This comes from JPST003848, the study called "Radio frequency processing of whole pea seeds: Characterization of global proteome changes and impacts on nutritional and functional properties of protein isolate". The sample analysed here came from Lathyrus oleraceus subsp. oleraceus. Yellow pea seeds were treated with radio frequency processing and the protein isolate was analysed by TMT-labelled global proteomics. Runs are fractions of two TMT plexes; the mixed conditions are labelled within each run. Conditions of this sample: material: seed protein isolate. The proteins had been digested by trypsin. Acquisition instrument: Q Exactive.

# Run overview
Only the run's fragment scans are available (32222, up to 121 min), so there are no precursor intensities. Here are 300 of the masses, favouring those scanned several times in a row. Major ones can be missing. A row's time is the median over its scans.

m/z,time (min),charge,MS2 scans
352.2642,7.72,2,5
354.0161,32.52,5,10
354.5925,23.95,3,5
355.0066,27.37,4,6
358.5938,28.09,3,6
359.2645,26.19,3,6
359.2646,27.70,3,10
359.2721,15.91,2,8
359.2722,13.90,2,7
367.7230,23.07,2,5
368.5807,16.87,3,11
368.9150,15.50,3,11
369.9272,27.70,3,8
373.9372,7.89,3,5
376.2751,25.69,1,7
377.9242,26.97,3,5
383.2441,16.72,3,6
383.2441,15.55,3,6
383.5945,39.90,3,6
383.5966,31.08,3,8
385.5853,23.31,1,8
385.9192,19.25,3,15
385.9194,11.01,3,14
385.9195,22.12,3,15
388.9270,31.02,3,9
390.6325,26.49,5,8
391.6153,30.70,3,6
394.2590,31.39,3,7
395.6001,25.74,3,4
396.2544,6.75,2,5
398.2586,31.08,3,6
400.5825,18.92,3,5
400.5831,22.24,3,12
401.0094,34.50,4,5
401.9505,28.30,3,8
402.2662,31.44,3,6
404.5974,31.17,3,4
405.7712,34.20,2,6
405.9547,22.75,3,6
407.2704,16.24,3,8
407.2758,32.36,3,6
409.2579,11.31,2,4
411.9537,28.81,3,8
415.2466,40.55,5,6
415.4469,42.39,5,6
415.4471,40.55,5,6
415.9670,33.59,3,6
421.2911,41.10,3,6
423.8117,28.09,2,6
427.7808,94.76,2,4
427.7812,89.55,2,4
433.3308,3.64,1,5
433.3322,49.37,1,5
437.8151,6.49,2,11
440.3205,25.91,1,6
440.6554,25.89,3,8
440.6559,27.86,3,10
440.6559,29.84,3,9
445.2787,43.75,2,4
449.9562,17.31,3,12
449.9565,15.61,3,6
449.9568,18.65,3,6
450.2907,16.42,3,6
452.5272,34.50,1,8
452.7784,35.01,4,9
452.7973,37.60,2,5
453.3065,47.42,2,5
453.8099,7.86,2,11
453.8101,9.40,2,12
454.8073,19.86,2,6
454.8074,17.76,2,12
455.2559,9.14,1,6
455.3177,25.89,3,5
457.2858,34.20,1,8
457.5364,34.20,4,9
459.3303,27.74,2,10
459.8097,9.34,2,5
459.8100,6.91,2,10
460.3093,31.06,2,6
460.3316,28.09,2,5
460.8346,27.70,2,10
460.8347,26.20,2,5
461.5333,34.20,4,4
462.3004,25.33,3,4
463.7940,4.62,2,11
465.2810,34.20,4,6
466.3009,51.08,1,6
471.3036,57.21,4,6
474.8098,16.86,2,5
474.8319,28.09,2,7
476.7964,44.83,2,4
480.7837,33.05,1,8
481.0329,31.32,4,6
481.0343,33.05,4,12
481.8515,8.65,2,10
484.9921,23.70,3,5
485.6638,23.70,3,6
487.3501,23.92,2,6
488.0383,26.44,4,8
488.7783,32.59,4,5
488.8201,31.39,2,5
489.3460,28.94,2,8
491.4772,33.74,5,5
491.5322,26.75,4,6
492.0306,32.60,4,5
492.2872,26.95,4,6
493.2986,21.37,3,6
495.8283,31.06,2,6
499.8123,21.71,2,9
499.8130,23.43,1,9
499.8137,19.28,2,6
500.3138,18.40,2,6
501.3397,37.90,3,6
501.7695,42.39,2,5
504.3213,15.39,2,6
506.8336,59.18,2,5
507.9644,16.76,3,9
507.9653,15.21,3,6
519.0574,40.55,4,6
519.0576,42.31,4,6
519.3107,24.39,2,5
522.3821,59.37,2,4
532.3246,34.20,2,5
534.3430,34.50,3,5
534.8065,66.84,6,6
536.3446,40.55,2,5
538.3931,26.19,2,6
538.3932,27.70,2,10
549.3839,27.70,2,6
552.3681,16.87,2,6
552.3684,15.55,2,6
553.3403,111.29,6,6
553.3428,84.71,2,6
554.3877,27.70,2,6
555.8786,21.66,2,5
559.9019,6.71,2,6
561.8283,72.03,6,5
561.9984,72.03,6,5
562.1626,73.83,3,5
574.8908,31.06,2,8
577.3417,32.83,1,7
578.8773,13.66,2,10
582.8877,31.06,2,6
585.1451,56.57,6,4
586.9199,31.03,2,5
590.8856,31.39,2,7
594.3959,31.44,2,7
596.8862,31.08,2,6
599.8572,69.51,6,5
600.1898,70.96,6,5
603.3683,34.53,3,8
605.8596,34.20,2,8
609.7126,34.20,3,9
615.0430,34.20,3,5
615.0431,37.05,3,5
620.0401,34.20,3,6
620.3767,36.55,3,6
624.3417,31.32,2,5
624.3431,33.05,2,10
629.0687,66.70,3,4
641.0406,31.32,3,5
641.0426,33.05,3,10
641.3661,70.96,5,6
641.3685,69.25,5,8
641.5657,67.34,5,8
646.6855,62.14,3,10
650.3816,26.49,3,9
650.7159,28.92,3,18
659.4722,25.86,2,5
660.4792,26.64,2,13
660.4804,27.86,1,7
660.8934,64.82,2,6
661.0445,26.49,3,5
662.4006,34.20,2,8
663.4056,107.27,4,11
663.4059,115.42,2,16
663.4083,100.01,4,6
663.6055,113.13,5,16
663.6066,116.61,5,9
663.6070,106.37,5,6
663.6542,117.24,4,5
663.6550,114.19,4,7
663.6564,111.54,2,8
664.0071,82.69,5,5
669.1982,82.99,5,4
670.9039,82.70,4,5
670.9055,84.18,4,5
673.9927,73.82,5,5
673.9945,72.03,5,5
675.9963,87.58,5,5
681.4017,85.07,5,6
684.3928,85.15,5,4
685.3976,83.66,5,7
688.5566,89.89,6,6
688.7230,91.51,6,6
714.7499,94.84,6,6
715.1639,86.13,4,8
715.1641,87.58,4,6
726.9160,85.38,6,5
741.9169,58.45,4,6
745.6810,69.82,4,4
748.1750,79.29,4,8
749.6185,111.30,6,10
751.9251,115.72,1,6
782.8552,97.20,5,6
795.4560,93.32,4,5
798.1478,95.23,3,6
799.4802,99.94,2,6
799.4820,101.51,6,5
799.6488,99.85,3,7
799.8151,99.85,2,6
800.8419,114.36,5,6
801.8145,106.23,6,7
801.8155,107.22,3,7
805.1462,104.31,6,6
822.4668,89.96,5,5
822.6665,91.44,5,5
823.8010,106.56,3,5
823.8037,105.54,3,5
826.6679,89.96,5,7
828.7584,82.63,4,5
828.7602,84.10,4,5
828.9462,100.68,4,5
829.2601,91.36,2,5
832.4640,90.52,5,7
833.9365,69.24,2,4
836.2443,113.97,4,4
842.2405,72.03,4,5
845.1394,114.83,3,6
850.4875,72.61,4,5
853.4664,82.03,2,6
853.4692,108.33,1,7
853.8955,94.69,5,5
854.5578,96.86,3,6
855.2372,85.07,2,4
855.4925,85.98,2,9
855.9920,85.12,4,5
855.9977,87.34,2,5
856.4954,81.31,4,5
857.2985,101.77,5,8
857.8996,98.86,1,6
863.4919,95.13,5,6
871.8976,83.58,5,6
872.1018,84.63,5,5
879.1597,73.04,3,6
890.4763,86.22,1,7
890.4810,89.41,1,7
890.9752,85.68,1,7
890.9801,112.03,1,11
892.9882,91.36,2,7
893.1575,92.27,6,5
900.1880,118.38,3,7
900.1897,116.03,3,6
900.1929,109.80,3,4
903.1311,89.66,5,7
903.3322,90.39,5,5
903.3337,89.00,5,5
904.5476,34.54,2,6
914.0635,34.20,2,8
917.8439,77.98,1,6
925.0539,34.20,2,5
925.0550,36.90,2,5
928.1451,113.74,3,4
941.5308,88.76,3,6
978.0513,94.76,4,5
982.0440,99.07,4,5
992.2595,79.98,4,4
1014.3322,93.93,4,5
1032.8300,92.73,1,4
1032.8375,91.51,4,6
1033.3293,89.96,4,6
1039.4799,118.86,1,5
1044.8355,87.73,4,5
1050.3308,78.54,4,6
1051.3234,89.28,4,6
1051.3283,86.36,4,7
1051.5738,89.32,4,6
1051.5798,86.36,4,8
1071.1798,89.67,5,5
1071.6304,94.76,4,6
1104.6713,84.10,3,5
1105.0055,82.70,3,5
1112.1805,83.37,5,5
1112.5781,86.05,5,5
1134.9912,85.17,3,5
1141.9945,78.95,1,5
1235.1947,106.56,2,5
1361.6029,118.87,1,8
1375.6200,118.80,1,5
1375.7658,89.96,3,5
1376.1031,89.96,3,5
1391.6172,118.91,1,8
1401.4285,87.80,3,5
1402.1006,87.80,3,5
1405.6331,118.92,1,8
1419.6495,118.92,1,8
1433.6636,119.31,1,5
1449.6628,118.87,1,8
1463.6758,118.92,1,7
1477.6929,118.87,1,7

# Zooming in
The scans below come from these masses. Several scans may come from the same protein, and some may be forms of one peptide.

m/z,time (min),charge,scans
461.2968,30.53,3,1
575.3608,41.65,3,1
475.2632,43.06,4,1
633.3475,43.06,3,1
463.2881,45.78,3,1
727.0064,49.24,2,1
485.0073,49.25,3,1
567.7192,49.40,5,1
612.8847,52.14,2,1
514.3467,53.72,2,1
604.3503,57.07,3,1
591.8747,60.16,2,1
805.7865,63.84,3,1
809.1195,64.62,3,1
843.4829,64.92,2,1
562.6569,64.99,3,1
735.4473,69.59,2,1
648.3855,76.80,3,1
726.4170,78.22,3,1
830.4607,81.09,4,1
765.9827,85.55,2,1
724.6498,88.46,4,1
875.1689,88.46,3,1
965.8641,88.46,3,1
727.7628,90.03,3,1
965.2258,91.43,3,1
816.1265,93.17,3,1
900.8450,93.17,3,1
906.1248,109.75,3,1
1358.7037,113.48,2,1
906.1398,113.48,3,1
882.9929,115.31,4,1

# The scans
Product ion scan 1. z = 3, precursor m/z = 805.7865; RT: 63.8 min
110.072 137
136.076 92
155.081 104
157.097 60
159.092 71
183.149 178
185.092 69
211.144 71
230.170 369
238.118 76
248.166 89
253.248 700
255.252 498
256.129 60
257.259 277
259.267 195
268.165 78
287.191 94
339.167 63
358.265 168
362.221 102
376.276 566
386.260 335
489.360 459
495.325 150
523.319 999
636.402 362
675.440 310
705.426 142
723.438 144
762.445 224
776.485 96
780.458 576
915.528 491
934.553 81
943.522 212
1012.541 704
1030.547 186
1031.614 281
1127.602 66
Fragment ions:
mz,ion
376.276,y1 +K[TMT6plex]
489.360,y2 +L
675.440,y3 +W
776.485,y4 +T
934.553,y6 +GT
1031.614,y7 +P
287.191,b1 +[TMT6plex]-G
386.260,b2 +V
523.319,b3 +H
636.402,b4 +L
723.438,b5 +S
362.221,b5 2+
780.458,b6 +G
943.522,b7 +Y
1030.547,b8 +S
1127.602,b9 +P
705.426,b5-H2O
762.445,b6-H2O
1012.541,b8-H2O
358.265,a2
495.325,a3
915.528,a7
155.081,int PG
157.097,int SP-CO
183.149,int PL-CO
185.092,int SP
211.144,int PL
238.118,int PGT-H2O
256.129,int PGT
268.165,int PLG
110.072,immonium H
136.076,immonium Y
159.092,immonium W
230.170,whole tag
ID: [TMT6plex]-GVHLSGYSPLGSPGTTWLK[TMT6plex]
Assignment confidence: 0.99
From: NADPH-dependent aldo-keto reductase (KIW84_043343, A0A9D4XF56)

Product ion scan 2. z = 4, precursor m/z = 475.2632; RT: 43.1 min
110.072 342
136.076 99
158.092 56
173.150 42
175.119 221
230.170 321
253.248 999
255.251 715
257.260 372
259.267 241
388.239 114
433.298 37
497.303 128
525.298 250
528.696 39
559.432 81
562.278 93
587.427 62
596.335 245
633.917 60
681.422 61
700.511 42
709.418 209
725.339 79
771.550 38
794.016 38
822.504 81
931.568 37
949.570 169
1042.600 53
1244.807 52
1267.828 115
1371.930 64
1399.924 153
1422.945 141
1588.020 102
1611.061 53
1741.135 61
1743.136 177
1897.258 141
Fragment ions:
mz,ion
175.119,y1 +R
562.278,y5
725.339,y6 +Y
388.239,b2 +[TMT6plex]-TG
525.298,b3 +H
596.335,b4 +A
709.418,b5 +L
822.504,b6 +L
158.092,y1-NH3
1042.600,b8-H2O
497.303,a3
681.422,a5
110.072,immonium H
136.076,immonium Y
230.170,whole tag
ID: [TMT6plex]-TGHALLHTLYGQAMR
Assignment confidence: 0.99
From: Succinate dehydrogenase [ubiquinone] flavoprotein subunit, mitochondrial (KIW84_024632, A0A9D4YG42)

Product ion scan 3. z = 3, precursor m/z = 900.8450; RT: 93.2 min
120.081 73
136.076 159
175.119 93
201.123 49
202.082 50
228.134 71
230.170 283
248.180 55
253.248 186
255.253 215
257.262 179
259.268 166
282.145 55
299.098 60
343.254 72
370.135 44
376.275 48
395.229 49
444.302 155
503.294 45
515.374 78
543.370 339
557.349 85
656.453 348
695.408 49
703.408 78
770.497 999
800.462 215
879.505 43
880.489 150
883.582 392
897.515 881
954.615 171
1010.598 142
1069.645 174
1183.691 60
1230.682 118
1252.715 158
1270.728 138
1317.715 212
Fragment ions:
mz,ion
175.119,y1 +R
503.294,y4 +TNL
703.408,y6 +SL
800.462,y7 +P
897.515,y8 +P
1010.598,y9 +L
1230.682,y11 +GY
1317.715,y12 +S
343.254,b1 +[TMT6plex]-L
444.302,b2 +T
543.370,b3 +V
656.453,b4 +L
770.497,b5 +N
883.582,b6 +I
954.615,b7 +A
1069.645,b8 +D
1183.691,b9 +N
1270.728,b10 +S
879.505,y8-H2O
880.489,y8-NH3
1252.715,b10-H2O
515.374,a3
201.123,int TV
202.082,int NS
228.134,int LN
282.145,int PPS
395.229,int LPPS
136.076,immonium Y
230.170,whole tag
ID: [TMT6plex]-LTVLNIADNSISGYLPPSLTNLR
Assignment confidence: 0.99
From: Leucine-rich repeat-containing N-terminal plant-type domain-containing protein (KIW84_057927, A0A9D4X4H5)

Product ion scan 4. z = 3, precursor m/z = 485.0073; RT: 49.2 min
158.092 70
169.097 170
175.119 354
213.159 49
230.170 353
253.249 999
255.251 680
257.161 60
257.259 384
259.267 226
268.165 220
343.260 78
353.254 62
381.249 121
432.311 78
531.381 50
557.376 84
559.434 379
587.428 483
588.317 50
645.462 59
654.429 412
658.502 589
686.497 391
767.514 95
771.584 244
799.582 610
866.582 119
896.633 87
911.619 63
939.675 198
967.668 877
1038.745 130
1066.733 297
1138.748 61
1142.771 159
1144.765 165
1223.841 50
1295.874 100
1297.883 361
Fragment ions:
mz,ion
175.119,y1 +R
557.376,y5
654.429,y6 +P
767.514,y7 +L
866.582,y8 +V
587.428,b1 +[TMT6plex]-K[TMT6plex]
686.497,b2 +V
799.582,b3 +L
896.633,b4 +P
967.668,b5 +A
1066.733,b6 +V
158.092,y1-NH3
257.161,y2-NH3
559.434,a1
658.502,a2
771.584,a3
939.675,a5
1038.745,a6
169.097,int PA
213.159,int VL
268.165,int PAV
381.249,int VLPA
230.170,whole tag
ID: [TMT6plex]-K[TMT6plex]VLPAVIVR
Assignment confidence: 0.99
From: 60S ribosomal protein L23A (KIW84_031938, A0A9D4W3X7)

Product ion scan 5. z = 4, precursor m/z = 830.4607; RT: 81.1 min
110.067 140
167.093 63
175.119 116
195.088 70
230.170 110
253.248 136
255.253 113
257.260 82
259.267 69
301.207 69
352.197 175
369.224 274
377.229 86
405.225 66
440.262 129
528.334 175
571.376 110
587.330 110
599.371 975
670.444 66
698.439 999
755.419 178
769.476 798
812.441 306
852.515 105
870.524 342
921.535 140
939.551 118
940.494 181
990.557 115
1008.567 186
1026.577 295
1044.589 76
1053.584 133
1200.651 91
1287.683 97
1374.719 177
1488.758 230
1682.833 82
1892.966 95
Fragment ions:
mz,ion
175.119,y1 +R
369.224,y3 +PP
440.262,y4 +A
587.330,y5 +F
755.419,y7 +PA
812.441,y8 +G
940.494,y9 +Q
1053.584,y10 +L
1200.651,y11 +F
1287.683,y12 +S
1374.719,y13 +S
1488.758,y14 +N
1682.833,y16 +GH
1892.966,y18 +PL
301.207,b1 +[TMT6plex]-A
528.334,b4 +LGG
599.371,b5 +A
698.439,b6 +V
769.476,b7 +A
870.524,b8 +T
1044.589,b10 +SS
352.197,y3-NH3
852.515,b8-H2O
939.551,b9-H2O
1026.577,b10-H2O
571.376,a5
670.444,a6
167.093,int GH-CO
195.088,int GH
405.225,int PLGH
230.170,whole tag
ID: [TMT6plex]-ALGGAVATSSLLGVPLGHNSSFLQGPAFAPPR
Assignment confidence: 0.99
From: arginase (KIW84_076429, A0A9D4VY69)

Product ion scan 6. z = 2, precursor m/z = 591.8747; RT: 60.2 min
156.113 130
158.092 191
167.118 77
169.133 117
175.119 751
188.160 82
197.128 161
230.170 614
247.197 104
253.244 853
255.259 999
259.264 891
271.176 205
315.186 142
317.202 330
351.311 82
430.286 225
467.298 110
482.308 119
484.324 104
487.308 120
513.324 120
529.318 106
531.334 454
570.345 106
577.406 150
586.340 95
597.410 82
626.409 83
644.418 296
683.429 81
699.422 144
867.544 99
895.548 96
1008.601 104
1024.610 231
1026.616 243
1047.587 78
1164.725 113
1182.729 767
Fragment ions:
mz,ion
175.119,y1 +R
484.324,y4 +PIV
597.410,y5 +I
586.340,b4
699.422,b5 +I
158.092,y1-NH3
467.298,y4-NH3
230.170,whole tag
ID: [TMT6plex]-VAADIPIVR
Assignment confidence: 0.65
From: Non-specific serine/threonine protein kinase (KIW84_024488, A0A9D4YFU6), if the peptide is right

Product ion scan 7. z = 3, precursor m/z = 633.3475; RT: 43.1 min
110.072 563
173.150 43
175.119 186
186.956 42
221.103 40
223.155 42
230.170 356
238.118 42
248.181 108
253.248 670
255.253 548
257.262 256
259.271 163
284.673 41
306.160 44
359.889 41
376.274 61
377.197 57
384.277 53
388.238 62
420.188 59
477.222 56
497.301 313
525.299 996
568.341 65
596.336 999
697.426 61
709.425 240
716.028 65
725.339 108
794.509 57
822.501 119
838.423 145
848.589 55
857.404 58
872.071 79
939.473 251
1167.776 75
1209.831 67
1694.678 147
The same neutral mass as scan 2, at another charge and at about the same time. Recurring here: scan 2's b2, b3, b4, b5, b6, y1 and y6.
Fragment ions:
mz,ion
175.119,y1 +R
306.160,y2 +M
377.197,y3 +A
725.339,y6 +YGQ
838.423,y7 +L
939.473,y8 +T
388.238,b2 +[TMT6plex]-TG
525.299,b3 +H
596.336,b4 +A
709.425,b5 +L
822.501,b6 +L
497.301,a3
568.341,a4
794.509,a6
420.188,int YGQA
110.072,immonium H
230.170,whole tag
ID: [TMT6plex]-TGHALLHTLYGQAMR
Assignment confidence: 0.99
From: Succinate dehydrogenase [ubiquinone] flavoprotein subunit, mitochondrial (KIW84_024632, A0A9D4YG42)

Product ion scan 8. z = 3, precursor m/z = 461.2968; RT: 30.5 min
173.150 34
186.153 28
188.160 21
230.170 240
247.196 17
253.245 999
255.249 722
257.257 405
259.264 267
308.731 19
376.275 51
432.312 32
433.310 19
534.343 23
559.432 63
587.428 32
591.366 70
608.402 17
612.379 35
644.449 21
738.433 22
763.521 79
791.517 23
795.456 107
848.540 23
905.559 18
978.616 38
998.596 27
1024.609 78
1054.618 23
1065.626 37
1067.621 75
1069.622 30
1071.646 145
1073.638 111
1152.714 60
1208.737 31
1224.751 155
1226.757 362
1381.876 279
Fragment ions:
mz,ion
376.275,y1 +K[TMT6plex]
534.343,y3 +GT
591.366,y4 +G
795.456,y6 +FG
587.428,b1 +[TMT6plex]-K[TMT6plex]
791.517,b3 +FG
848.540,b4 +G
905.559,b5 +G
559.432,a1
763.521,a3
1381.876,precursor
230.170,whole tag
ID: [TMT6plex]-K[TMT6plex]FGGGTK[TMT6plex]
Assignment confidence: 0.80
Alternatives: [TMT6plex]-K[TMT6plex]GFGGTK[TMT6plex], probability 0.05
From: Uncharacterized protein (KIW84_011948, A0A9D5BGE5), if the peptide is right

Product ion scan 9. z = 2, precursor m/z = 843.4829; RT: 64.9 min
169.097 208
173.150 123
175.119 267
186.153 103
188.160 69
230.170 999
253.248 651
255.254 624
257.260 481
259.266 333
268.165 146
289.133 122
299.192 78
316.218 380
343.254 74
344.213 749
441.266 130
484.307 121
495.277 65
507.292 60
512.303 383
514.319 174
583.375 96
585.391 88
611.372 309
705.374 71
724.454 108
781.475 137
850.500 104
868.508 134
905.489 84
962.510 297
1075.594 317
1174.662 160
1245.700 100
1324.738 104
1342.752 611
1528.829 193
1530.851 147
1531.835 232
Fragment ions:
mz,ion
175.119,y1 +R
705.374,y7
905.489,y9 +SI
962.510,y10 +G
1075.594,y11 +L
1174.662,y12 +V
1245.700,y13 +A
1342.752,y14 +P
344.213,b1 +[TMT6plex]-N
441.266,b2 +P
512.303,b3 +A
611.372,b4 +V
724.454,b5 +L
781.475,b6 +G
868.508,b7 +S
289.133,y2-NH3
1324.738,y14-H2O
495.277,b3-NH3
850.500,b7-H2O
316.218,a1
484.307,a3
583.375,a4
169.097,int PA
268.165,int PAV
230.170,whole tag
ID: [TMT6plex]-NPAVLGSIAGSAIMR
Assignment confidence: 0.99
From: ATP-dependent (S)-NAD(P)H-hydrate dehydratase (KIW84_014939, A0A9D5H090)

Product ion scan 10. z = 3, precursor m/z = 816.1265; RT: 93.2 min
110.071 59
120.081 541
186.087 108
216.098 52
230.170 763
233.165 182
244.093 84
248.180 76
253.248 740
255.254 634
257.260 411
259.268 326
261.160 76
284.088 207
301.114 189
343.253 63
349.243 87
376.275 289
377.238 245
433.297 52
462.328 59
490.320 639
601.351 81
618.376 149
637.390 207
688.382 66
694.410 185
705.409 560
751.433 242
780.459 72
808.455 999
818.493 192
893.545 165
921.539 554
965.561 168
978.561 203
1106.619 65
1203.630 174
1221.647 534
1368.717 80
Fragment ions:
mz,ion
376.275,y1 +K[TMT6plex]
618.376,y3 +QN
705.409,y4 +S
818.493,y5 +I
965.561,y6 +F
377.238,b1 +[TMT6plex]-F
490.320,b2 +I
637.390,b3 +F
694.410,b4 +G
751.433,b5 +G
808.455,b6 +G
921.539,b7 +L
978.561,b8 +G
1106.619,b9 +Q
1221.647,b10 +D
1368.717,b11 +F
601.351,y3-NH3
688.382,y4-NH3
1203.630,b10-H2O
349.243,a1
462.328,a2
780.459,a6
893.545,a7
186.087,int GQ
216.098,int SQ
233.165,int IF-CO
244.093,int QD
261.160,int IF
301.114,int GQD
120.081,immonium F
230.170,whole tag
ID: [TMT6plex]-FIFGGGLGQDFIFISQNK[TMT6plex]
Assignment confidence: 0.99
From: Peptidase A1 domain-containing protein (KIW84_014942, A0A9D5BPB2)

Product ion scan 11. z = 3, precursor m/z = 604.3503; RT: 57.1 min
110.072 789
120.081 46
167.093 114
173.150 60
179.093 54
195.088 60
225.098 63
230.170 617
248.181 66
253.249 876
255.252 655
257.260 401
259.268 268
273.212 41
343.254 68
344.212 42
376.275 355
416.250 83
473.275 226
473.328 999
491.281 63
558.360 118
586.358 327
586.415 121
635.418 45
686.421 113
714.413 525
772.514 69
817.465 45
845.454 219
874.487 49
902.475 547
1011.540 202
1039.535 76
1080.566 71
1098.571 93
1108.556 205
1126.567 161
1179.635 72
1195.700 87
Fragment ions:
mz,ion
376.275,y1 +K[TMT6plex]
473.328,y2 +P
586.415,y3 +L
772.514,y5 +SV
416.250,b1 +[TMT6plex]-W
473.275,b2 +G
586.358,b3 +L
714.413,b4 +Q
845.454,b5 +M
902.475,b6 +G
1039.535,b7 +H
1126.567,b8 +S
1108.556,b8-H2O
558.360,a3
686.421,a4
817.465,a5
1011.540,a7
1098.571,a8
167.093,int GH-CO
195.088,int GH
225.098,int HS
110.072,immonium H
230.170,whole tag
ID: [TMT6plex]-WGLQMGHSVLPK[TMT6plex]
Assignment confidence: 0.99
From: NADPH-dependent aldo-keto reductase (KIW84_043343, A0A9D4XF56)

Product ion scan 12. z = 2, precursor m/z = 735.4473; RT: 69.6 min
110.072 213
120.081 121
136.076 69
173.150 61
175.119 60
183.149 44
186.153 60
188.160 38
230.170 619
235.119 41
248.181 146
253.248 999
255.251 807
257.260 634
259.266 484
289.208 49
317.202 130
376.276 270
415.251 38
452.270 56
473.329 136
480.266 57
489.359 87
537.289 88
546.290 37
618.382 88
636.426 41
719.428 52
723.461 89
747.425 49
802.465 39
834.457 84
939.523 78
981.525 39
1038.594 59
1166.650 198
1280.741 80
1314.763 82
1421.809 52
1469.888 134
Fragment ions:
mz,ion
376.276,y1 +K[TMT6plex]
489.359,y2 +L
636.426,y3 +F
723.461,y4 +S
317.202,b1 +[TMT6plex]-S
480.266,b2 +Y
537.289,b3 +G
747.425,b5 +PL
834.457,b6 +S
981.525,b7 +F
289.208,a1
452.270,a2
719.428,a5
120.081,immonium F
136.076,immonium Y
230.170,whole tag
ID: [TMT6plex]-SYGPLSFLK[TMT6plex]
Assignment confidence: 0.99
From: Serine carboxypeptidase-like (Q41005)

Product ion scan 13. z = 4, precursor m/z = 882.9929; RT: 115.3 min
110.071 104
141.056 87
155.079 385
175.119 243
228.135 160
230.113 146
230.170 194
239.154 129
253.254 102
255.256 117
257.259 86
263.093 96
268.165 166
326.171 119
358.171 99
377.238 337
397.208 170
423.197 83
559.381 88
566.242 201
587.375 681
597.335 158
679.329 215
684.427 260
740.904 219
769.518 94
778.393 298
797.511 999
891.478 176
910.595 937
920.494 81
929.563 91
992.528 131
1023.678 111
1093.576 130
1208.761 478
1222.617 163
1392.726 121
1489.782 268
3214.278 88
Fragment ions: none made
ID: unassigned

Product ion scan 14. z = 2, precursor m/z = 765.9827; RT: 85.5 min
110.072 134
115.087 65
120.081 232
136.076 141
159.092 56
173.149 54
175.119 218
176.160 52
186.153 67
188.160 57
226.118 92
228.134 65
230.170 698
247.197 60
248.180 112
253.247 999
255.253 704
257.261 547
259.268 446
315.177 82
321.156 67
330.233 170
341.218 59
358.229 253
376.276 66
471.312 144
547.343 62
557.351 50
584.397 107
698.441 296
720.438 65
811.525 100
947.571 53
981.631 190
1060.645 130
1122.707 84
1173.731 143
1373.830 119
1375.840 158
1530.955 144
Fragment ions:
mz,ion
175.119,y1 +R
720.438,y6
947.571,y8 +NI
1060.645,y9 +L
1173.731,y10 +L
358.229,b1 +[TMT6plex]-Q
471.312,b2 +L
584.397,b3 +L
698.441,b4 +N
811.525,b5 +I
981.631,b7 +LG
321.156,y2-NH3
330.233,a1
1530.955,precursor
341.218,int LLN
136.076,immonium Y
230.170,whole tag
ID: [TMT6plex]-QLLNILGVIYR
Assignment confidence: 0.99
From: Alpha-1,4 glucan phosphorylase (KIW84_054599, A0A9D4WW19)

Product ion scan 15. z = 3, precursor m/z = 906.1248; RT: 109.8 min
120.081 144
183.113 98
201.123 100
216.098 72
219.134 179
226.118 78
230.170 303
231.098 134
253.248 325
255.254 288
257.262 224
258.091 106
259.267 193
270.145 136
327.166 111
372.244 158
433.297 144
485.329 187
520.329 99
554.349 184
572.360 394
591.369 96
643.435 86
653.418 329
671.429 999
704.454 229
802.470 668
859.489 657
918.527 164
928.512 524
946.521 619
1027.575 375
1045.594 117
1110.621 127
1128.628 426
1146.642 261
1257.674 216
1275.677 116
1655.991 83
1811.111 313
Fragment ions:
mz,ion
219.134,y2 +SL
372.244,b2 +[TMT6plex]-AA
485.329,b3 +L
572.360,b4 +S
671.429,b5 +V
802.470,b6 +M
859.489,b7 +G
946.521,b8 +S
1045.594,b9 +V
1146.642,b10 +T
1275.677,b11 +E
201.123,y2-H2O
554.349,b4-H2O
653.418,b5-H2O
928.512,b8-H2O
1027.575,b9-H2O
1128.628,b10-H2O
1257.674,b11-H2O
643.435,a5
918.527,a8
216.098,int NT
231.098,int TE
230.170,whole tag
ID: [TMT6plex]-AALSVMGSVTEVLTAMSSSSGNTSSL
Assignment confidence: 0.90
From: Pyrophosphate--fructose 6-phosphate 1-phosphotransferase subunit alpha (PFP-ALPHA, A0A9D4WAF6)

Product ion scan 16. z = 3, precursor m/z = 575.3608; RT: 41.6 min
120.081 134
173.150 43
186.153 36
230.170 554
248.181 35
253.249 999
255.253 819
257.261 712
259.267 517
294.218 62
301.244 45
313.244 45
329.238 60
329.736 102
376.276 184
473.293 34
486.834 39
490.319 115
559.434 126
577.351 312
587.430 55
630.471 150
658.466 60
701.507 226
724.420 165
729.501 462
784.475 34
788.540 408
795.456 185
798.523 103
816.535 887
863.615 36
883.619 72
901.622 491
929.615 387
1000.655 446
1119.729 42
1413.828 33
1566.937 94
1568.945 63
Fragment ions:
mz,ion
376.276,y1 +K[TMT6plex]
490.319,y2 +N
577.351,y3 +S
724.420,y4 +F
795.456,y5 +A
587.430,b1 +[TMT6plex]-K[TMT6plex]
294.218,b1 2+
658.466,b2 +A
329.736,b2 2+
729.501,b3 +A
816.535,b4 +S
929.615,b5 +I
1000.655,b6 +A
473.293,y2-NH3
798.523,b4-H2O
559.434,a1
630.471,a2
701.507,a3
788.540,a4
901.622,a5
120.081,immonium F
230.170,whole tag
ID: [TMT6plex]-K[TMT6plex]AASIAFSNK[TMT6plex]
Assignment confidence: 0.99
From: ATP-dependent (S)-NAD(P)H-hydrate dehydratase (KIW84_014939, A0A9D5H090)

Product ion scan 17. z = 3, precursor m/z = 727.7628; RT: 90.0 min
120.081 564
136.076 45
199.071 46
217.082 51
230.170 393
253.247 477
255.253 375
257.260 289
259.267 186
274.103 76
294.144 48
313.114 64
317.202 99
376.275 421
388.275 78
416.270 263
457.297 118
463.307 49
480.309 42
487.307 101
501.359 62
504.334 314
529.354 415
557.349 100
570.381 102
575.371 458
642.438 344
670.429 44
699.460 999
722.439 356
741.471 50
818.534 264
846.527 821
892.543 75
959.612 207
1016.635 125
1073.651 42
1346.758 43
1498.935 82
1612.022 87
Fragment ions:
mz,ion
376.275,y1 +K[TMT6plex]
504.334,y2 +Q
575.371,y3 +A
722.439,y4 +F
892.543,y6 +GL
317.202,b1 +[TMT6plex]-S
416.270,b2 +V
529.354,b3 +L
642.438,b4 +L
699.460,b5 +G
846.527,b6 +F
959.612,b7 +L
1016.635,b8 +G
1073.651,b9 +G
1346.758,b12 +SEG
487.307,y2-NH3
388.275,a2
501.359,a3
818.534,a6
199.071,int SE-H2O
217.082,int SE
274.103,int GSE
120.081,immonium F
230.170,whole tag
ID: [TMT6plex]-SVLLGFLGGSEGLFAQK[TMT6plex]
Assignment confidence: 0.99
From: Pyrophosphate--fructose 6-phosphate 1-phosphotransferase subunit alpha (PFP-ALPHA, A0A9D4WAF6)

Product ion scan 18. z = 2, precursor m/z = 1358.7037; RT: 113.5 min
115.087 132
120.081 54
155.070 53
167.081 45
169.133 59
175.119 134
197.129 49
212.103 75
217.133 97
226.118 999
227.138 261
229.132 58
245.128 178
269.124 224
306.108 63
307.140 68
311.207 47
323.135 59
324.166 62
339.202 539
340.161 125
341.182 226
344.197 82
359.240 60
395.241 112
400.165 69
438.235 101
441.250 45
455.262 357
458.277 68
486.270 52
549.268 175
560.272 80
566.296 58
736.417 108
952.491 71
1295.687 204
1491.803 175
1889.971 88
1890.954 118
Fragment ions:
mz,ion
175.119,y1 +R
359.240,y3 +LA
736.417,y6 +MFV
952.491,y8 +SE
1295.687,y11 +PFV
1491.803,y13 +PV
1890.954,y17
227.138,b2 +[Acetyl]-AL
341.182,b3 +N
438.235,b4 +P
566.296,b5 +Q
229.132,y2-NH3
549.268,b5-NH3
269.124,int PNG
339.202,int PQL
340.161,int NPQ
344.197,int VPF
400.165,int PNGM
441.250,int PVPF
486.270,int PQLF
560.272,int PFVSE
120.081,immonium F
ID: [Acetyl]-ALNPQLFPNGMPVPFVSEMFVLAR
Assignment confidence: 0.90
From: Uncharacterized protein (KIW84_043309, A0A9D4XH58)

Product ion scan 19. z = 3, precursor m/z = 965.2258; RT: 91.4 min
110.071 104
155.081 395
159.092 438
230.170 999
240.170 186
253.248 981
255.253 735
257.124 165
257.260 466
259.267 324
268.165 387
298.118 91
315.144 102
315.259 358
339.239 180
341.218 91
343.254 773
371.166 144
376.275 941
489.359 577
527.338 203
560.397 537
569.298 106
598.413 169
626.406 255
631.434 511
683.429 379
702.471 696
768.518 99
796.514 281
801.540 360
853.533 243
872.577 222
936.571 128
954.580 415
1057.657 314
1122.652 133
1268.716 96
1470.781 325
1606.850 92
Fragment ions:
mz,ion
376.275,y1 +K[TMT6plex]
489.359,y2 +I
560.397,y3 +A
631.434,y4 +A
702.471,y5 +A
801.540,y6 +V
872.577,y7 +A
1057.657,y9 +GQ
343.254,b1 +[TMT6plex]-I
527.338,b3 +PS
626.406,b4 +V
683.429,b5 +G
796.514,b6 +L
853.533,b7 +G
954.580,b8 +T
1268.716,b10 +WQ
1470.781,b12 +SD
936.571,b8-H2O
1122.652,b9-H2O
1606.850,b14-H2O
315.259,a1
598.413,a4
768.518,a6
155.081,int PG
257.124,int GQA
268.165,int PGL
315.144,int WQ
159.092,immonium W
230.170,whole tag
ID: [TMT6plex]-IPSVGLGTWQSDPGLVGQAVAAAIK[TMT6plex]
Assignment confidence: 0.99
From: NADPH-dependent aldo-keto reductase (KIW84_043343, A0A9D4XF56)

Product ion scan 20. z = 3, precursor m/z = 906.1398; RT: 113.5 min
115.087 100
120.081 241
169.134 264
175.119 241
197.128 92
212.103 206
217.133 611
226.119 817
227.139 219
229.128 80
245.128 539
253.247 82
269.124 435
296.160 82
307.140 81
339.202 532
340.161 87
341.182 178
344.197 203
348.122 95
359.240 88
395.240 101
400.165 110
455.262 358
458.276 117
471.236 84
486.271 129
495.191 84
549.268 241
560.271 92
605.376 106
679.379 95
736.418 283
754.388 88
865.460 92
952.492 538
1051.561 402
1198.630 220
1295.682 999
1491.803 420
Same neutral mass as scan 18, at another charge and at about the same time. The peaks in common include scan 18's b2, b3, y1, y3, y6, y8, y11 and y13.
Fragment ions:
mz,ion
175.119,y1 +R
359.240,y3 +LA
605.376,y5 +FV
736.418,y6 +M
865.460,y7 +E
952.492,y8 +S
1051.561,y9 +V
1198.630,y10 +F
1295.682,y11 +P
1491.803,y13 +PV
227.139,b2 +[Acetyl]-AL
341.182,b3 +N
679.379,b6 +PQL
229.128,y2-NH3
549.268,b5-NH3
169.134,int PV-CO
197.128,int PV
212.103,int NP
217.133,int FP-CO
226.119,int PQ
245.128,int FP
269.124,int PNG
339.202,int PQL
340.161,int NPQ
344.197,int VPF
348.122,int SEM
400.165,int PNGM
486.271,int PQLF
495.191,int SEMF
560.271,int PFVSE
120.081,immonium F
ID: [Acetyl]-ALNPQLFPNGMPVPFVSEMFVLAR
Assignment confidence: 0.99
From: Uncharacterized protein (KIW84_043309, A0A9D4XH58)

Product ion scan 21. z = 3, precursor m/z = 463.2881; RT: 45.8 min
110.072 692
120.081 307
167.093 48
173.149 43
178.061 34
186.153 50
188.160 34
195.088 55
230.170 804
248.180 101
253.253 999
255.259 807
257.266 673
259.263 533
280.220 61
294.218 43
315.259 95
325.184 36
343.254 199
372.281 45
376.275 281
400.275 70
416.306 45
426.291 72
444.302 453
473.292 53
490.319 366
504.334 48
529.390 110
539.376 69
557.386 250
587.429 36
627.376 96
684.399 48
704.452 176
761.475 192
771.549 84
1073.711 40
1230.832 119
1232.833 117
Fragment ions:
mz,ion
376.275,y1 +K[TMT6plex]
490.319,y2 +N
627.376,y3 +H
684.399,y4 +G
343.254,b1 +[TMT6plex]-L
444.302,b2 +T
557.386,b3 +I
704.452,b4 +F
761.475,b5 +G
473.292,y2-NH3
426.291,b2-H2O
539.376,b3-H2O
315.259,a1
416.306,a2
529.390,a3
167.093,int GH-CO
195.088,int GH
110.072,immonium H
120.081,immonium F
230.170,whole tag
ID: [TMT6plex]-LTIFGHNK[TMT6plex]
Assignment confidence: 0.99
From: Plasma membrane ATPase (KIW84_041738, A0A9D4X9E1)

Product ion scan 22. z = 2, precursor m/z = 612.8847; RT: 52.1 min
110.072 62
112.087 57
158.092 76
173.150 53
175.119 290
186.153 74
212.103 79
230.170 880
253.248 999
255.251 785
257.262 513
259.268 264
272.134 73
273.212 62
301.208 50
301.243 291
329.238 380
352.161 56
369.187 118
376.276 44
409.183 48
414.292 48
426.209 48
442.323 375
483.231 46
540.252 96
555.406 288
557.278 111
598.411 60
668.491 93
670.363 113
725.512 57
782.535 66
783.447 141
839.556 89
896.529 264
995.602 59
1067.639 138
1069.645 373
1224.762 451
Fragment ions:
mz,ion
175.119,y1 +R
557.278,y6
670.363,y7 +L
783.447,y8 +I
896.529,y9 +L
329.238,b1 +[TMT6plex]-V
442.323,b2 +L
555.406,b3 +I
668.491,b4 +L
725.512,b5 +G
782.535,b6 +G
839.556,b7 +G
158.092,y1-NH3
272.134,y2-NH3
369.187,y3-NH3
426.209,y4-NH3
483.231,y5-NH3
540.252,y6-NH3
301.243,a1
1224.762,precursor
212.103,int GGP
112.087,immonium R-NH3
230.170,whole tag
ID: [TMT6plex]-VLILGGGPNR
Assignment confidence: 0.99
From: Carbamoyl phosphate synthase arginine-specific large chain, chloroplastic (KIW84_057661, A0A9D5AP59)

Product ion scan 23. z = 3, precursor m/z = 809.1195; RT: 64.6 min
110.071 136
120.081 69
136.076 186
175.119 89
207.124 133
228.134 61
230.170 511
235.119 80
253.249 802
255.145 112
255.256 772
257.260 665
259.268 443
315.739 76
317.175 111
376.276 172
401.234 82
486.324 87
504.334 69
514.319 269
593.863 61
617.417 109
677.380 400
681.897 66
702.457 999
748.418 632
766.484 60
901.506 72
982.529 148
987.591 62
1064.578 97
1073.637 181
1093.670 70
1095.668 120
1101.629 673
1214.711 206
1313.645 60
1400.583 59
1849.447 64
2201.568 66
Fragment ions:
mz,ion
175.119,y1 +R
901.506,y9
1064.578,y10 +Y
702.457,b2 +[TMT6plex]-K[TMT6plex]D
987.591,b5 +PST
1101.629,b6 +N
1214.711,b7 +L
255.145,y2-NH3
1073.637,a6
228.134,int GIG
120.081,immonium F
136.076,immonium Y
230.170,whole tag
ID: [TMT6plex]-K[TMT6plex]DPSTNLFYTSLGIGTPR
Assignment confidence: 0.90
From: Peptidase A1 domain-containing protein (KIW84_014942, A0A9D5BPB2)

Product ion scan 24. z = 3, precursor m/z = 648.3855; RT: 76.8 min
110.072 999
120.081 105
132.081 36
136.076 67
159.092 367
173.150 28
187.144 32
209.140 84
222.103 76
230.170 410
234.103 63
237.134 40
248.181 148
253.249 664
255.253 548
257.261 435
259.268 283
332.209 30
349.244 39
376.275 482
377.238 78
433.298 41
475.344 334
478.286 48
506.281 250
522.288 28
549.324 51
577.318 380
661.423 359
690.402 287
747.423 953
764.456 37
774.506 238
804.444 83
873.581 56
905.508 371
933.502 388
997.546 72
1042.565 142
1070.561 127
Fragment ions:
mz,ion
376.275,y1 +K[TMT6plex]
475.344,y2 +V
661.423,y3 +W
774.506,y4 +I
873.581,y5 +V
377.238,b1 +[TMT6plex]-F
506.281,b2 +E
577.318,b3 +A
690.402,b4 +L
747.423,b5 +G
933.502,b6 +W
1070.561,b7 +H
349.244,a1
478.286,a2
549.324,a3
905.508,a6
1042.565,a7
209.140,int HV-CO
237.134,int HV
110.072,immonium H
120.081,immonium F
159.092,immonium W
230.170,whole tag
ID: [TMT6plex]-FEALGWHVIWVK[TMT6plex]
Assignment confidence: 0.99
From: transketolase (KIW84_066448, A0A9D4WI64)

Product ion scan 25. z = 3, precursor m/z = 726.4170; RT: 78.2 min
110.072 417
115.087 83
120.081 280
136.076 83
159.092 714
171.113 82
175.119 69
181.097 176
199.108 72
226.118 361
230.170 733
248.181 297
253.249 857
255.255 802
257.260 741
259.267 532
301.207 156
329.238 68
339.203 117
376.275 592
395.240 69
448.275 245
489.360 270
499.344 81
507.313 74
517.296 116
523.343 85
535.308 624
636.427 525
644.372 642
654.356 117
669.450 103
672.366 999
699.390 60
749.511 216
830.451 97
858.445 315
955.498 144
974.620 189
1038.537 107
Fragment ions:
mz,ion
376.275,y1 +K[TMT6plex]
489.360,y2 +I
636.427,y3 +F
749.511,y4 +I
974.620,y6 +PQ
301.207,b1 +[TMT6plex]-A
448.275,b2 +F
535.308,b3 +S
672.366,b4 +H
858.445,b5 +W
955.498,b6 +P
517.296,b3-H2O
654.356,b4-H2O
1038.537,b7-H2O
507.313,a3
644.372,a4
830.451,a5
171.113,int PT-CO
181.097,int PT-H2O
199.108,int PT
226.118,int PQ
339.203,int PQI
110.072,immonium H
120.081,immonium F
159.092,immonium W
230.170,whole tag
ID: [TMT6plex]-AFSHWPTFPQIFIK[TMT6plex]
Assignment confidence: 0.99
From: Monothiol glutaredoxin-S15 (KIW84_058279, A0A9D4X3F2)

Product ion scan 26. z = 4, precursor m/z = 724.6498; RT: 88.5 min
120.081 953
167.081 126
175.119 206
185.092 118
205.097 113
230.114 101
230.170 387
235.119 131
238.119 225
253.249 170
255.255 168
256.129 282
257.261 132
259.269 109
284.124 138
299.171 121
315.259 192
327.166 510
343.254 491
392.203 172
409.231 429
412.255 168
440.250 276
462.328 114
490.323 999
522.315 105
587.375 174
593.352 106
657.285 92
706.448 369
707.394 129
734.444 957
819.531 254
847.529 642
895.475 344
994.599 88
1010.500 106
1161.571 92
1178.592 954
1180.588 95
Fragment ions:
mz,ion
175.119,y1 +R
409.231,y3 +PH
522.315,y4 +L
593.352,y5 +A
707.394,y6 +N
895.475,y8 +ST
1010.500,y9 +D
1178.592,y11 +PA
343.254,b1 +[TMT6plex]-L
490.323,b2 +F
587.375,b3 +P
734.444,b4 +F
847.529,b5 +L
994.599,b6 +F
392.203,y3-NH3
1161.571,y11-NH3
315.259,a1
462.328,a2
706.448,a4
819.531,a5
167.081,int PS-H2O
185.092,int PS
205.097,int FG
230.114,int SAA
235.119,int PH
238.119,int PSA-H2O
256.129,int PSA
284.124,int PAD
299.171,int NAL
327.166,int PSAA
440.250,int PSAAL
120.081,immonium F
230.170,whole tag
ID: [TMT6plex]-LFPFLFGQPSAALVPADSTNALPHR
Assignment confidence: 0.99
From: Pyrophosphate--fructose 6-phosphate 1-phosphotransferase subunit beta (PFP-BETA, A0A9D5BNP3)

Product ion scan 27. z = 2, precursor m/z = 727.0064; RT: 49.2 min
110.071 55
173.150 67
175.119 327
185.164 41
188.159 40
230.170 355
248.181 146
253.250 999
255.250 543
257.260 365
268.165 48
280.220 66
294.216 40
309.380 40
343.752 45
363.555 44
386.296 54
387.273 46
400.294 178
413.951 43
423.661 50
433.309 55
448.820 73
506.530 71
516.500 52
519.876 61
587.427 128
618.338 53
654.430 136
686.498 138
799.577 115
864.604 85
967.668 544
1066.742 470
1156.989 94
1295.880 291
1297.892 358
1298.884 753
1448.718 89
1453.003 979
Same neutral mass as scan 4, at another charge and at about the same time. Shared peaks include that scan's b1, b2, b3, b5, b6, y1 and y6.
Fragment ions:
mz,ion
175.119,y1 +R
387.273,y3 +IV
654.430,y6 +PAV
587.427,b1 +[TMT6plex]-K[TMT6plex]
686.498,b2 +V
799.577,b3 +L
448.820,b4 2+ +P
967.668,b5 +A
1066.742,b6 +V
1453.003,precursor
268.165,int PAV
230.170,whole tag
ID: [TMT6plex]-K[TMT6plex]VLPAVIVR
Assignment confidence: 0.99
From: 60S ribosomal protein L23A (KIW84_031938, A0A9D4W3X7)

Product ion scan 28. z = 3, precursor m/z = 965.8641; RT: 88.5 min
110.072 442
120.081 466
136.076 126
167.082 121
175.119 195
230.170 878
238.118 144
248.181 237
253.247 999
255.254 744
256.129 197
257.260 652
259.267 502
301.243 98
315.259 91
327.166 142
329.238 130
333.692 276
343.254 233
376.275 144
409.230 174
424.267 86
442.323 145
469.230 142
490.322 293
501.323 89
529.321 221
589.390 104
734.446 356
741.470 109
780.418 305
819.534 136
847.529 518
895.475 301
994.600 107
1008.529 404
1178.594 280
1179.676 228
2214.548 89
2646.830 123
Same neutral mass as scan 26, in a different charge state and at about the same time. Recurring here: that scan's b2, b4, b5, b6, y1, y3, y8 and y11.
Fragment ions:
mz,ion
175.119,y1 +R
409.230,y3 +PH
895.475,y8
1178.594,y11 +PAD
343.254,b1 +[TMT6plex]-L
490.322,b2 +F
734.446,b4 +PF
847.529,b5 +L
994.600,b6 +F
1179.676,b8 +GQ
315.259,a1
819.534,a5
238.118,int PSA-H2O
256.129,int PSA
327.166,int PSAA
110.072,immonium H
120.081,immonium F
230.170,whole tag
ID: [TMT6plex]-LFPFLFGQPSAALVPADSTNALPHR
Assignment confidence: 0.90
From: Pyrophosphate--fructose 6-phosphate 1-phosphotransferase subunit beta (PFP-BETA, A0A9D5BNP3)

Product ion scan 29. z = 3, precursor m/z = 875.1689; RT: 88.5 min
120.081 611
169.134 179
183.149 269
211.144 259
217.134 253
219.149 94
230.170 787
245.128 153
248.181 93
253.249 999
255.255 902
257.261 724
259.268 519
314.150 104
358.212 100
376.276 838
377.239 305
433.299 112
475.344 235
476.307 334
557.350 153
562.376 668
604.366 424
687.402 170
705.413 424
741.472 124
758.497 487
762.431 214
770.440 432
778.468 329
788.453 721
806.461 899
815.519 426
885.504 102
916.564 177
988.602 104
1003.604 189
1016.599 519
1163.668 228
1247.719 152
Fragment ions:
mz,ion
376.276,y1 +K[TMT6plex]
475.344,y2 +V
562.376,y3 +S
758.497,y5 +PV
815.519,y6 +G
916.564,y7 +T
1003.604,y8 +S
1247.719,y10 +PF
377.239,b1 +[TMT6plex]-F
476.307,b2 +V
604.366,b3 +Q
705.413,b4 +T
806.461,b5 +T
1016.599,b7 +PL
1163.668,b8 +F
741.472,y5-NH3
687.402,b4-H2O
788.453,b5-H2O
885.504,b6-H2O
778.468,a5
988.602,a7
183.149,int PL-CO
211.144,int PL
217.134,int PF-CO
245.128,int PF
358.212,int PLF
120.081,immonium F
230.170,whole tag
ID: [TMT6plex]-FVQTTPLFVNPFSTGPVSVK[TMT6plex]
Assignment confidence: 0.99
From: Peptidase A1 domain-containing protein (KIW84_014942, A0A9D5BPB2)

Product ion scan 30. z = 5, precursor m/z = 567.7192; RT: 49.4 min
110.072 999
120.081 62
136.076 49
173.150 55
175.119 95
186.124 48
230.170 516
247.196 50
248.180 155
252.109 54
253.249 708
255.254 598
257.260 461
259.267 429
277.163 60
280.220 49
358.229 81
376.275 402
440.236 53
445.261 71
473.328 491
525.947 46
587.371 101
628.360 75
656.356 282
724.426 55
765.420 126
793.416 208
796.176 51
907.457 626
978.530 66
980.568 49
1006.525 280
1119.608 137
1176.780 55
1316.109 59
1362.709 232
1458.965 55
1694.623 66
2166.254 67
Fragment ions:
mz,ion
376.275,y1 +K[TMT6plex]
473.328,y2 +P
587.371,y3 +N
724.426,y4 +H
358.229,b1 +[TMT6plex]-Q
445.261,b2 +S
656.356,b5 +PGG
793.416,b6 +H
907.457,b7 +N
1006.525,b8 +V
1119.608,b9 +I
1362.709,b11 +WG
628.360,a5
765.420,a6
978.530,a8
252.109,int HN
110.072,immonium H
230.170,whole tag
ID: [TMT6plex]-QSPGGHNVIWGLHSALNIHNPK[TMT6plex]
Assignment confidence: 0.99
From: Pyrophosphate--fructose 6-phosphate 1-phosphotransferase subunit alpha (PFP-ALPHA, A0A9D4WAF6)

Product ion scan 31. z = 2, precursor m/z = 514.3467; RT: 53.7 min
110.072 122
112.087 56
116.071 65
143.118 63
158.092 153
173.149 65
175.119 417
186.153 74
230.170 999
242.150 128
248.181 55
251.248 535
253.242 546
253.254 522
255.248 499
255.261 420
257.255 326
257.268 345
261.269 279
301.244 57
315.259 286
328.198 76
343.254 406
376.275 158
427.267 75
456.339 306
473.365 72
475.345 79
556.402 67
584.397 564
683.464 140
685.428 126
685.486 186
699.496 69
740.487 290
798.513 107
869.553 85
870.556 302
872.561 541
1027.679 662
Fragment ions:
mz,ion
175.119,y1 +R
343.254,b1 +[TMT6plex]-L
456.339,b2 +L
584.397,b3 +Q
683.464,b4 +V
740.487,b5 +G
158.092,y1-NH3
328.198,y3-NH3
427.267,y4-NH3
315.259,a1
556.402,a3
1027.679,precursor
112.087,immonium R-NH3
230.170,whole tag
ID: [TMT6plex]-LLQVGLR
Assignment confidence: 0.99
From: arginase (KIW84_076429, A0A9D4VY69)

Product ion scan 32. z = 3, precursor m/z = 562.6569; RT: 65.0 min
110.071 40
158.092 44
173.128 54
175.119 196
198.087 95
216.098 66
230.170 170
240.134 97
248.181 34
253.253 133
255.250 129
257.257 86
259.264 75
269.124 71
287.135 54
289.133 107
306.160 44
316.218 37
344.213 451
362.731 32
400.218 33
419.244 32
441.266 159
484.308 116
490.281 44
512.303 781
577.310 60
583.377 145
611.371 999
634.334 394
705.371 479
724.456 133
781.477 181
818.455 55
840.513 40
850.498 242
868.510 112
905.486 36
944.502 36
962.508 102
The same neutral mass as scan 9, in a different charge state and at about the same time. The peaks in common include scan 9's b4, b5, b6, b7, y1, y7, y9 and y10.
Fragment ions:
mz,ion
175.119,y1 +R
306.160,y2 +M
419.244,y3 +I
490.281,y4 +A
577.310,y5 +S
634.334,y6 +G
705.371,y7 +A
818.455,y8 +I
905.486,y9 +S
962.508,y10 +G
344.213,b1 +[TMT6plex]-N
441.266,b2 +P
512.303,b3 +A
611.371,b4 +V
724.456,b5 +L
781.477,b6 +G
868.510,b7 +S
158.092,y1-NH3
289.133,y2-NH3
944.502,y10-H2O
850.498,b7-H2O
316.218,a1
484.308,a3
583.377,a4
840.513,a7
198.087,int AGS-H2O
216.098,int AGS
287.135,int AGSA
230.170,whole tag
ID: [TMT6plex]-NPAVLGSIAGSAIMR
Assignment confidence: 0.99
From: ATP-dependent (S)-NAD(P)H-hydrate dehydratase (KIW84_014939, A0A9D5H090)

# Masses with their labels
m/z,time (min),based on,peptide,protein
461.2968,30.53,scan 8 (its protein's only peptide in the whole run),[TMT6plex]-K[TMT6plex]FGGGTK[TMT6plex] (uncertain),"Uncharacterized protein (A0A9D5BGE5), if the peptide is right (rests on one peptide)"
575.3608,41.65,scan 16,[TMT6plex]-K[TMT6plex]AASIAFSNK[TMT6plex],ATP-dependent (S)-NAD(P)H-hydrate dehydratase (A0A9D5H090)
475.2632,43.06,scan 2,[TMT6plex]-TGHALLHTLYGQAMR,"Succinate dehydrogenase [ubiquinone] flavoprotein subunit, mitochondrial (A0A9D4YG42)"
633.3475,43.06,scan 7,[TMT6plex]-TGHALLHTLYGQAMR,"Succinate dehydrogenase [ubiquinone] flavoprotein subunit, mitochondrial (A0A9D4YG42)"
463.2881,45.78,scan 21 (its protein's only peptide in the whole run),[TMT6plex]-LTIFGHNK[TMT6plex],Plasma membrane ATPase (A0A9D4X9E1) (rests on one peptide)
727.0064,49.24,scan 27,[TMT6plex]-K[TMT6plex]VLPAVIVR,60S ribosomal protein L23A (A0A9D4W3X7)
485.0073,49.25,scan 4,[TMT6plex]-K[TMT6plex]VLPAVIVR,60S ribosomal protein L23A (A0A9D4W3X7)
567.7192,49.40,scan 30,[TMT6plex]-QSPGGHNVIWGLHSALNIHNPK[TMT6plex],PFP-ALPHA
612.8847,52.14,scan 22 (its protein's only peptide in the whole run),[TMT6plex]-VLILGGGPNR,"Carbamoyl phosphate synthase arginine-specific large chain, chloroplastic (A0A9D5AP59) (rests on one peptide)"
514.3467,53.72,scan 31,[TMT6plex]-LLQVGLR,arginase (A0A9D4VY69)
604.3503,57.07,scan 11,[TMT6plex]-WGLQMGHSVLPK[TMT6plex],NADPH-dependent aldo-keto reductase (A0A9D4XF56)
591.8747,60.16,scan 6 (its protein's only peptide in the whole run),[TMT6plex]-VAADIPIVR (uncertain),"Non-specific serine/threonine protein kinase (A0A9D4YFU6), if the peptide is right (rests on one peptide)"
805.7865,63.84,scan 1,[TMT6plex]-GVHLSGYSPLGSPGTTWLK[TMT6plex],NADPH-dependent aldo-keto reductase (A0A9D4XF56)
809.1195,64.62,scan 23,[TMT6plex]-K[TMT6plex]DPSTNLFYTSLGIGTPR,Peptidase A1 domain-containing protein (A0A9D5BPB2)
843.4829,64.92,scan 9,[TMT6plex]-NPAVLGSIAGSAIMR,ATP-dependent (S)-NAD(P)H-hydrate dehydratase (A0A9D5H090)
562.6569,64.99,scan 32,[TMT6plex]-NPAVLGSIAGSAIMR,ATP-dependent (S)-NAD(P)H-hydrate dehydratase (A0A9D5H090)
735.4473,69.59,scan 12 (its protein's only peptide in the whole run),[TMT6plex]-SYGPLSFLK[TMT6plex],Serine carboxypeptidase-like (Q41005) (rests on one peptide)
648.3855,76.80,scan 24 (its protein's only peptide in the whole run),[TMT6plex]-FEALGWHVIWVK[TMT6plex],transketolase (A0A9D4WI64) (rests on one peptide)
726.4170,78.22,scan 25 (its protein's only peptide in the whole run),[TMT6plex]-AFSHWPTFPQIFIK[TMT6plex],Monothiol glutaredoxin-S15 (A0A9D4X3F2) (rests on one peptide)
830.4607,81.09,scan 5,[TMT6plex]-ALGGAVATSSLLGVPLGHNSSFLQGPAFAPPR,arginase (A0A9D4VY69)
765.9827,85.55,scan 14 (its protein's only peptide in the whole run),[TMT6plex]-QLLNILGVIYR,"Alpha-1,4 glucan phosphorylase (A0A9D4WW19) (rests on one peptide)"
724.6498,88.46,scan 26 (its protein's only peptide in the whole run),[TMT6plex]-LFPFLFGQPSAALVPADSTNALPHR,PFP-BETA (rests on one peptide)
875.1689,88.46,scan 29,[TMT6plex]-FVQTTPLFVNPFSTGPVSVK[TMT6plex],Peptidase A1 domain-containing protein (A0A9D5BPB2)
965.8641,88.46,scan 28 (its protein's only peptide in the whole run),[TMT6plex]-LFPFLFGQPSAALVPADSTNALPHR,PFP-BETA (rests on one peptide)
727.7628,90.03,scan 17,[TMT6plex]-SVLLGFLGGSEGLFAQK[TMT6plex],PFP-ALPHA
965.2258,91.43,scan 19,[TMT6plex]-IPSVGLGTWQSDPGLVGQAVAAAIK[TMT6plex],NADPH-dependent aldo-keto reductase (A0A9D4XF56)
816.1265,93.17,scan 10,[TMT6plex]-FIFGGGLGQDFIFISQNK[TMT6plex],Peptidase A1 domain-containing protein (A0A9D5BPB2)
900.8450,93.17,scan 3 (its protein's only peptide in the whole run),[TMT6plex]-LTVLNIADNSISGYLPPSLTNLR,Leucine-rich repeat-containing N-terminal plant-type domain-containing protein (A0A9D4X4H5) (rests on one peptide)
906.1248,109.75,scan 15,[TMT6plex]-AALSVMGSVTEVLTAMSSSSGNTSSL,PFP-ALPHA
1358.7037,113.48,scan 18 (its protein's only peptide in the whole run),[Acetyl]-ALNPQLFPNGMPVPFVSEMFVLAR,Uncharacterized protein (A0A9D4XH58) (rests on one peptide)
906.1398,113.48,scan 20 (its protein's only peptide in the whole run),[Acetyl]-ALNPQLFPNGMPVPFVSEMFVLAR,Uncharacterized protein (A0A9D4XH58) (rests on one peptide)
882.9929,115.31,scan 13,unknown,-

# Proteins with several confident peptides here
- Scans 1, 11 and 19: 3 peptides of NADPH-dependent aldo-keto reductase (KIW84_043343, A0A9D4XF56). These scans cover residues 16-40, 200-218 and 245-256 of its 441 residues.
- Scans 5 and 31: 2 peptides of arginase (KIW84_076429, A0A9D4VY69). These scans cover residues 53-84 and 213-219 of its 338 residues.
- Scans 9, 16 and 32: 2 peptides of ATP-dependent (S)-NAD(P)H-hydrate dehydratase (KIW84_014939, A0A9D5H090). These scans cover residues 324-348 of its 376 residues.
- Scans 10, 23 and 29: 3 peptides of Peptidase A1 domain-containing protein (KIW84_014942, A0A9D5BPB2). These scans cover residues 39-56, 125-142 and 225-244 of its 420 residues.
- Scans 15, 17 and 30: 3 peptides of Pyrophosphate--fructose 6-phosphate 1-phosphotransferase subunit alpha (PFP-ALPHA, A0A9D4WAF6). These scans cover residues 97-135 and 591-616 of its 616 residues.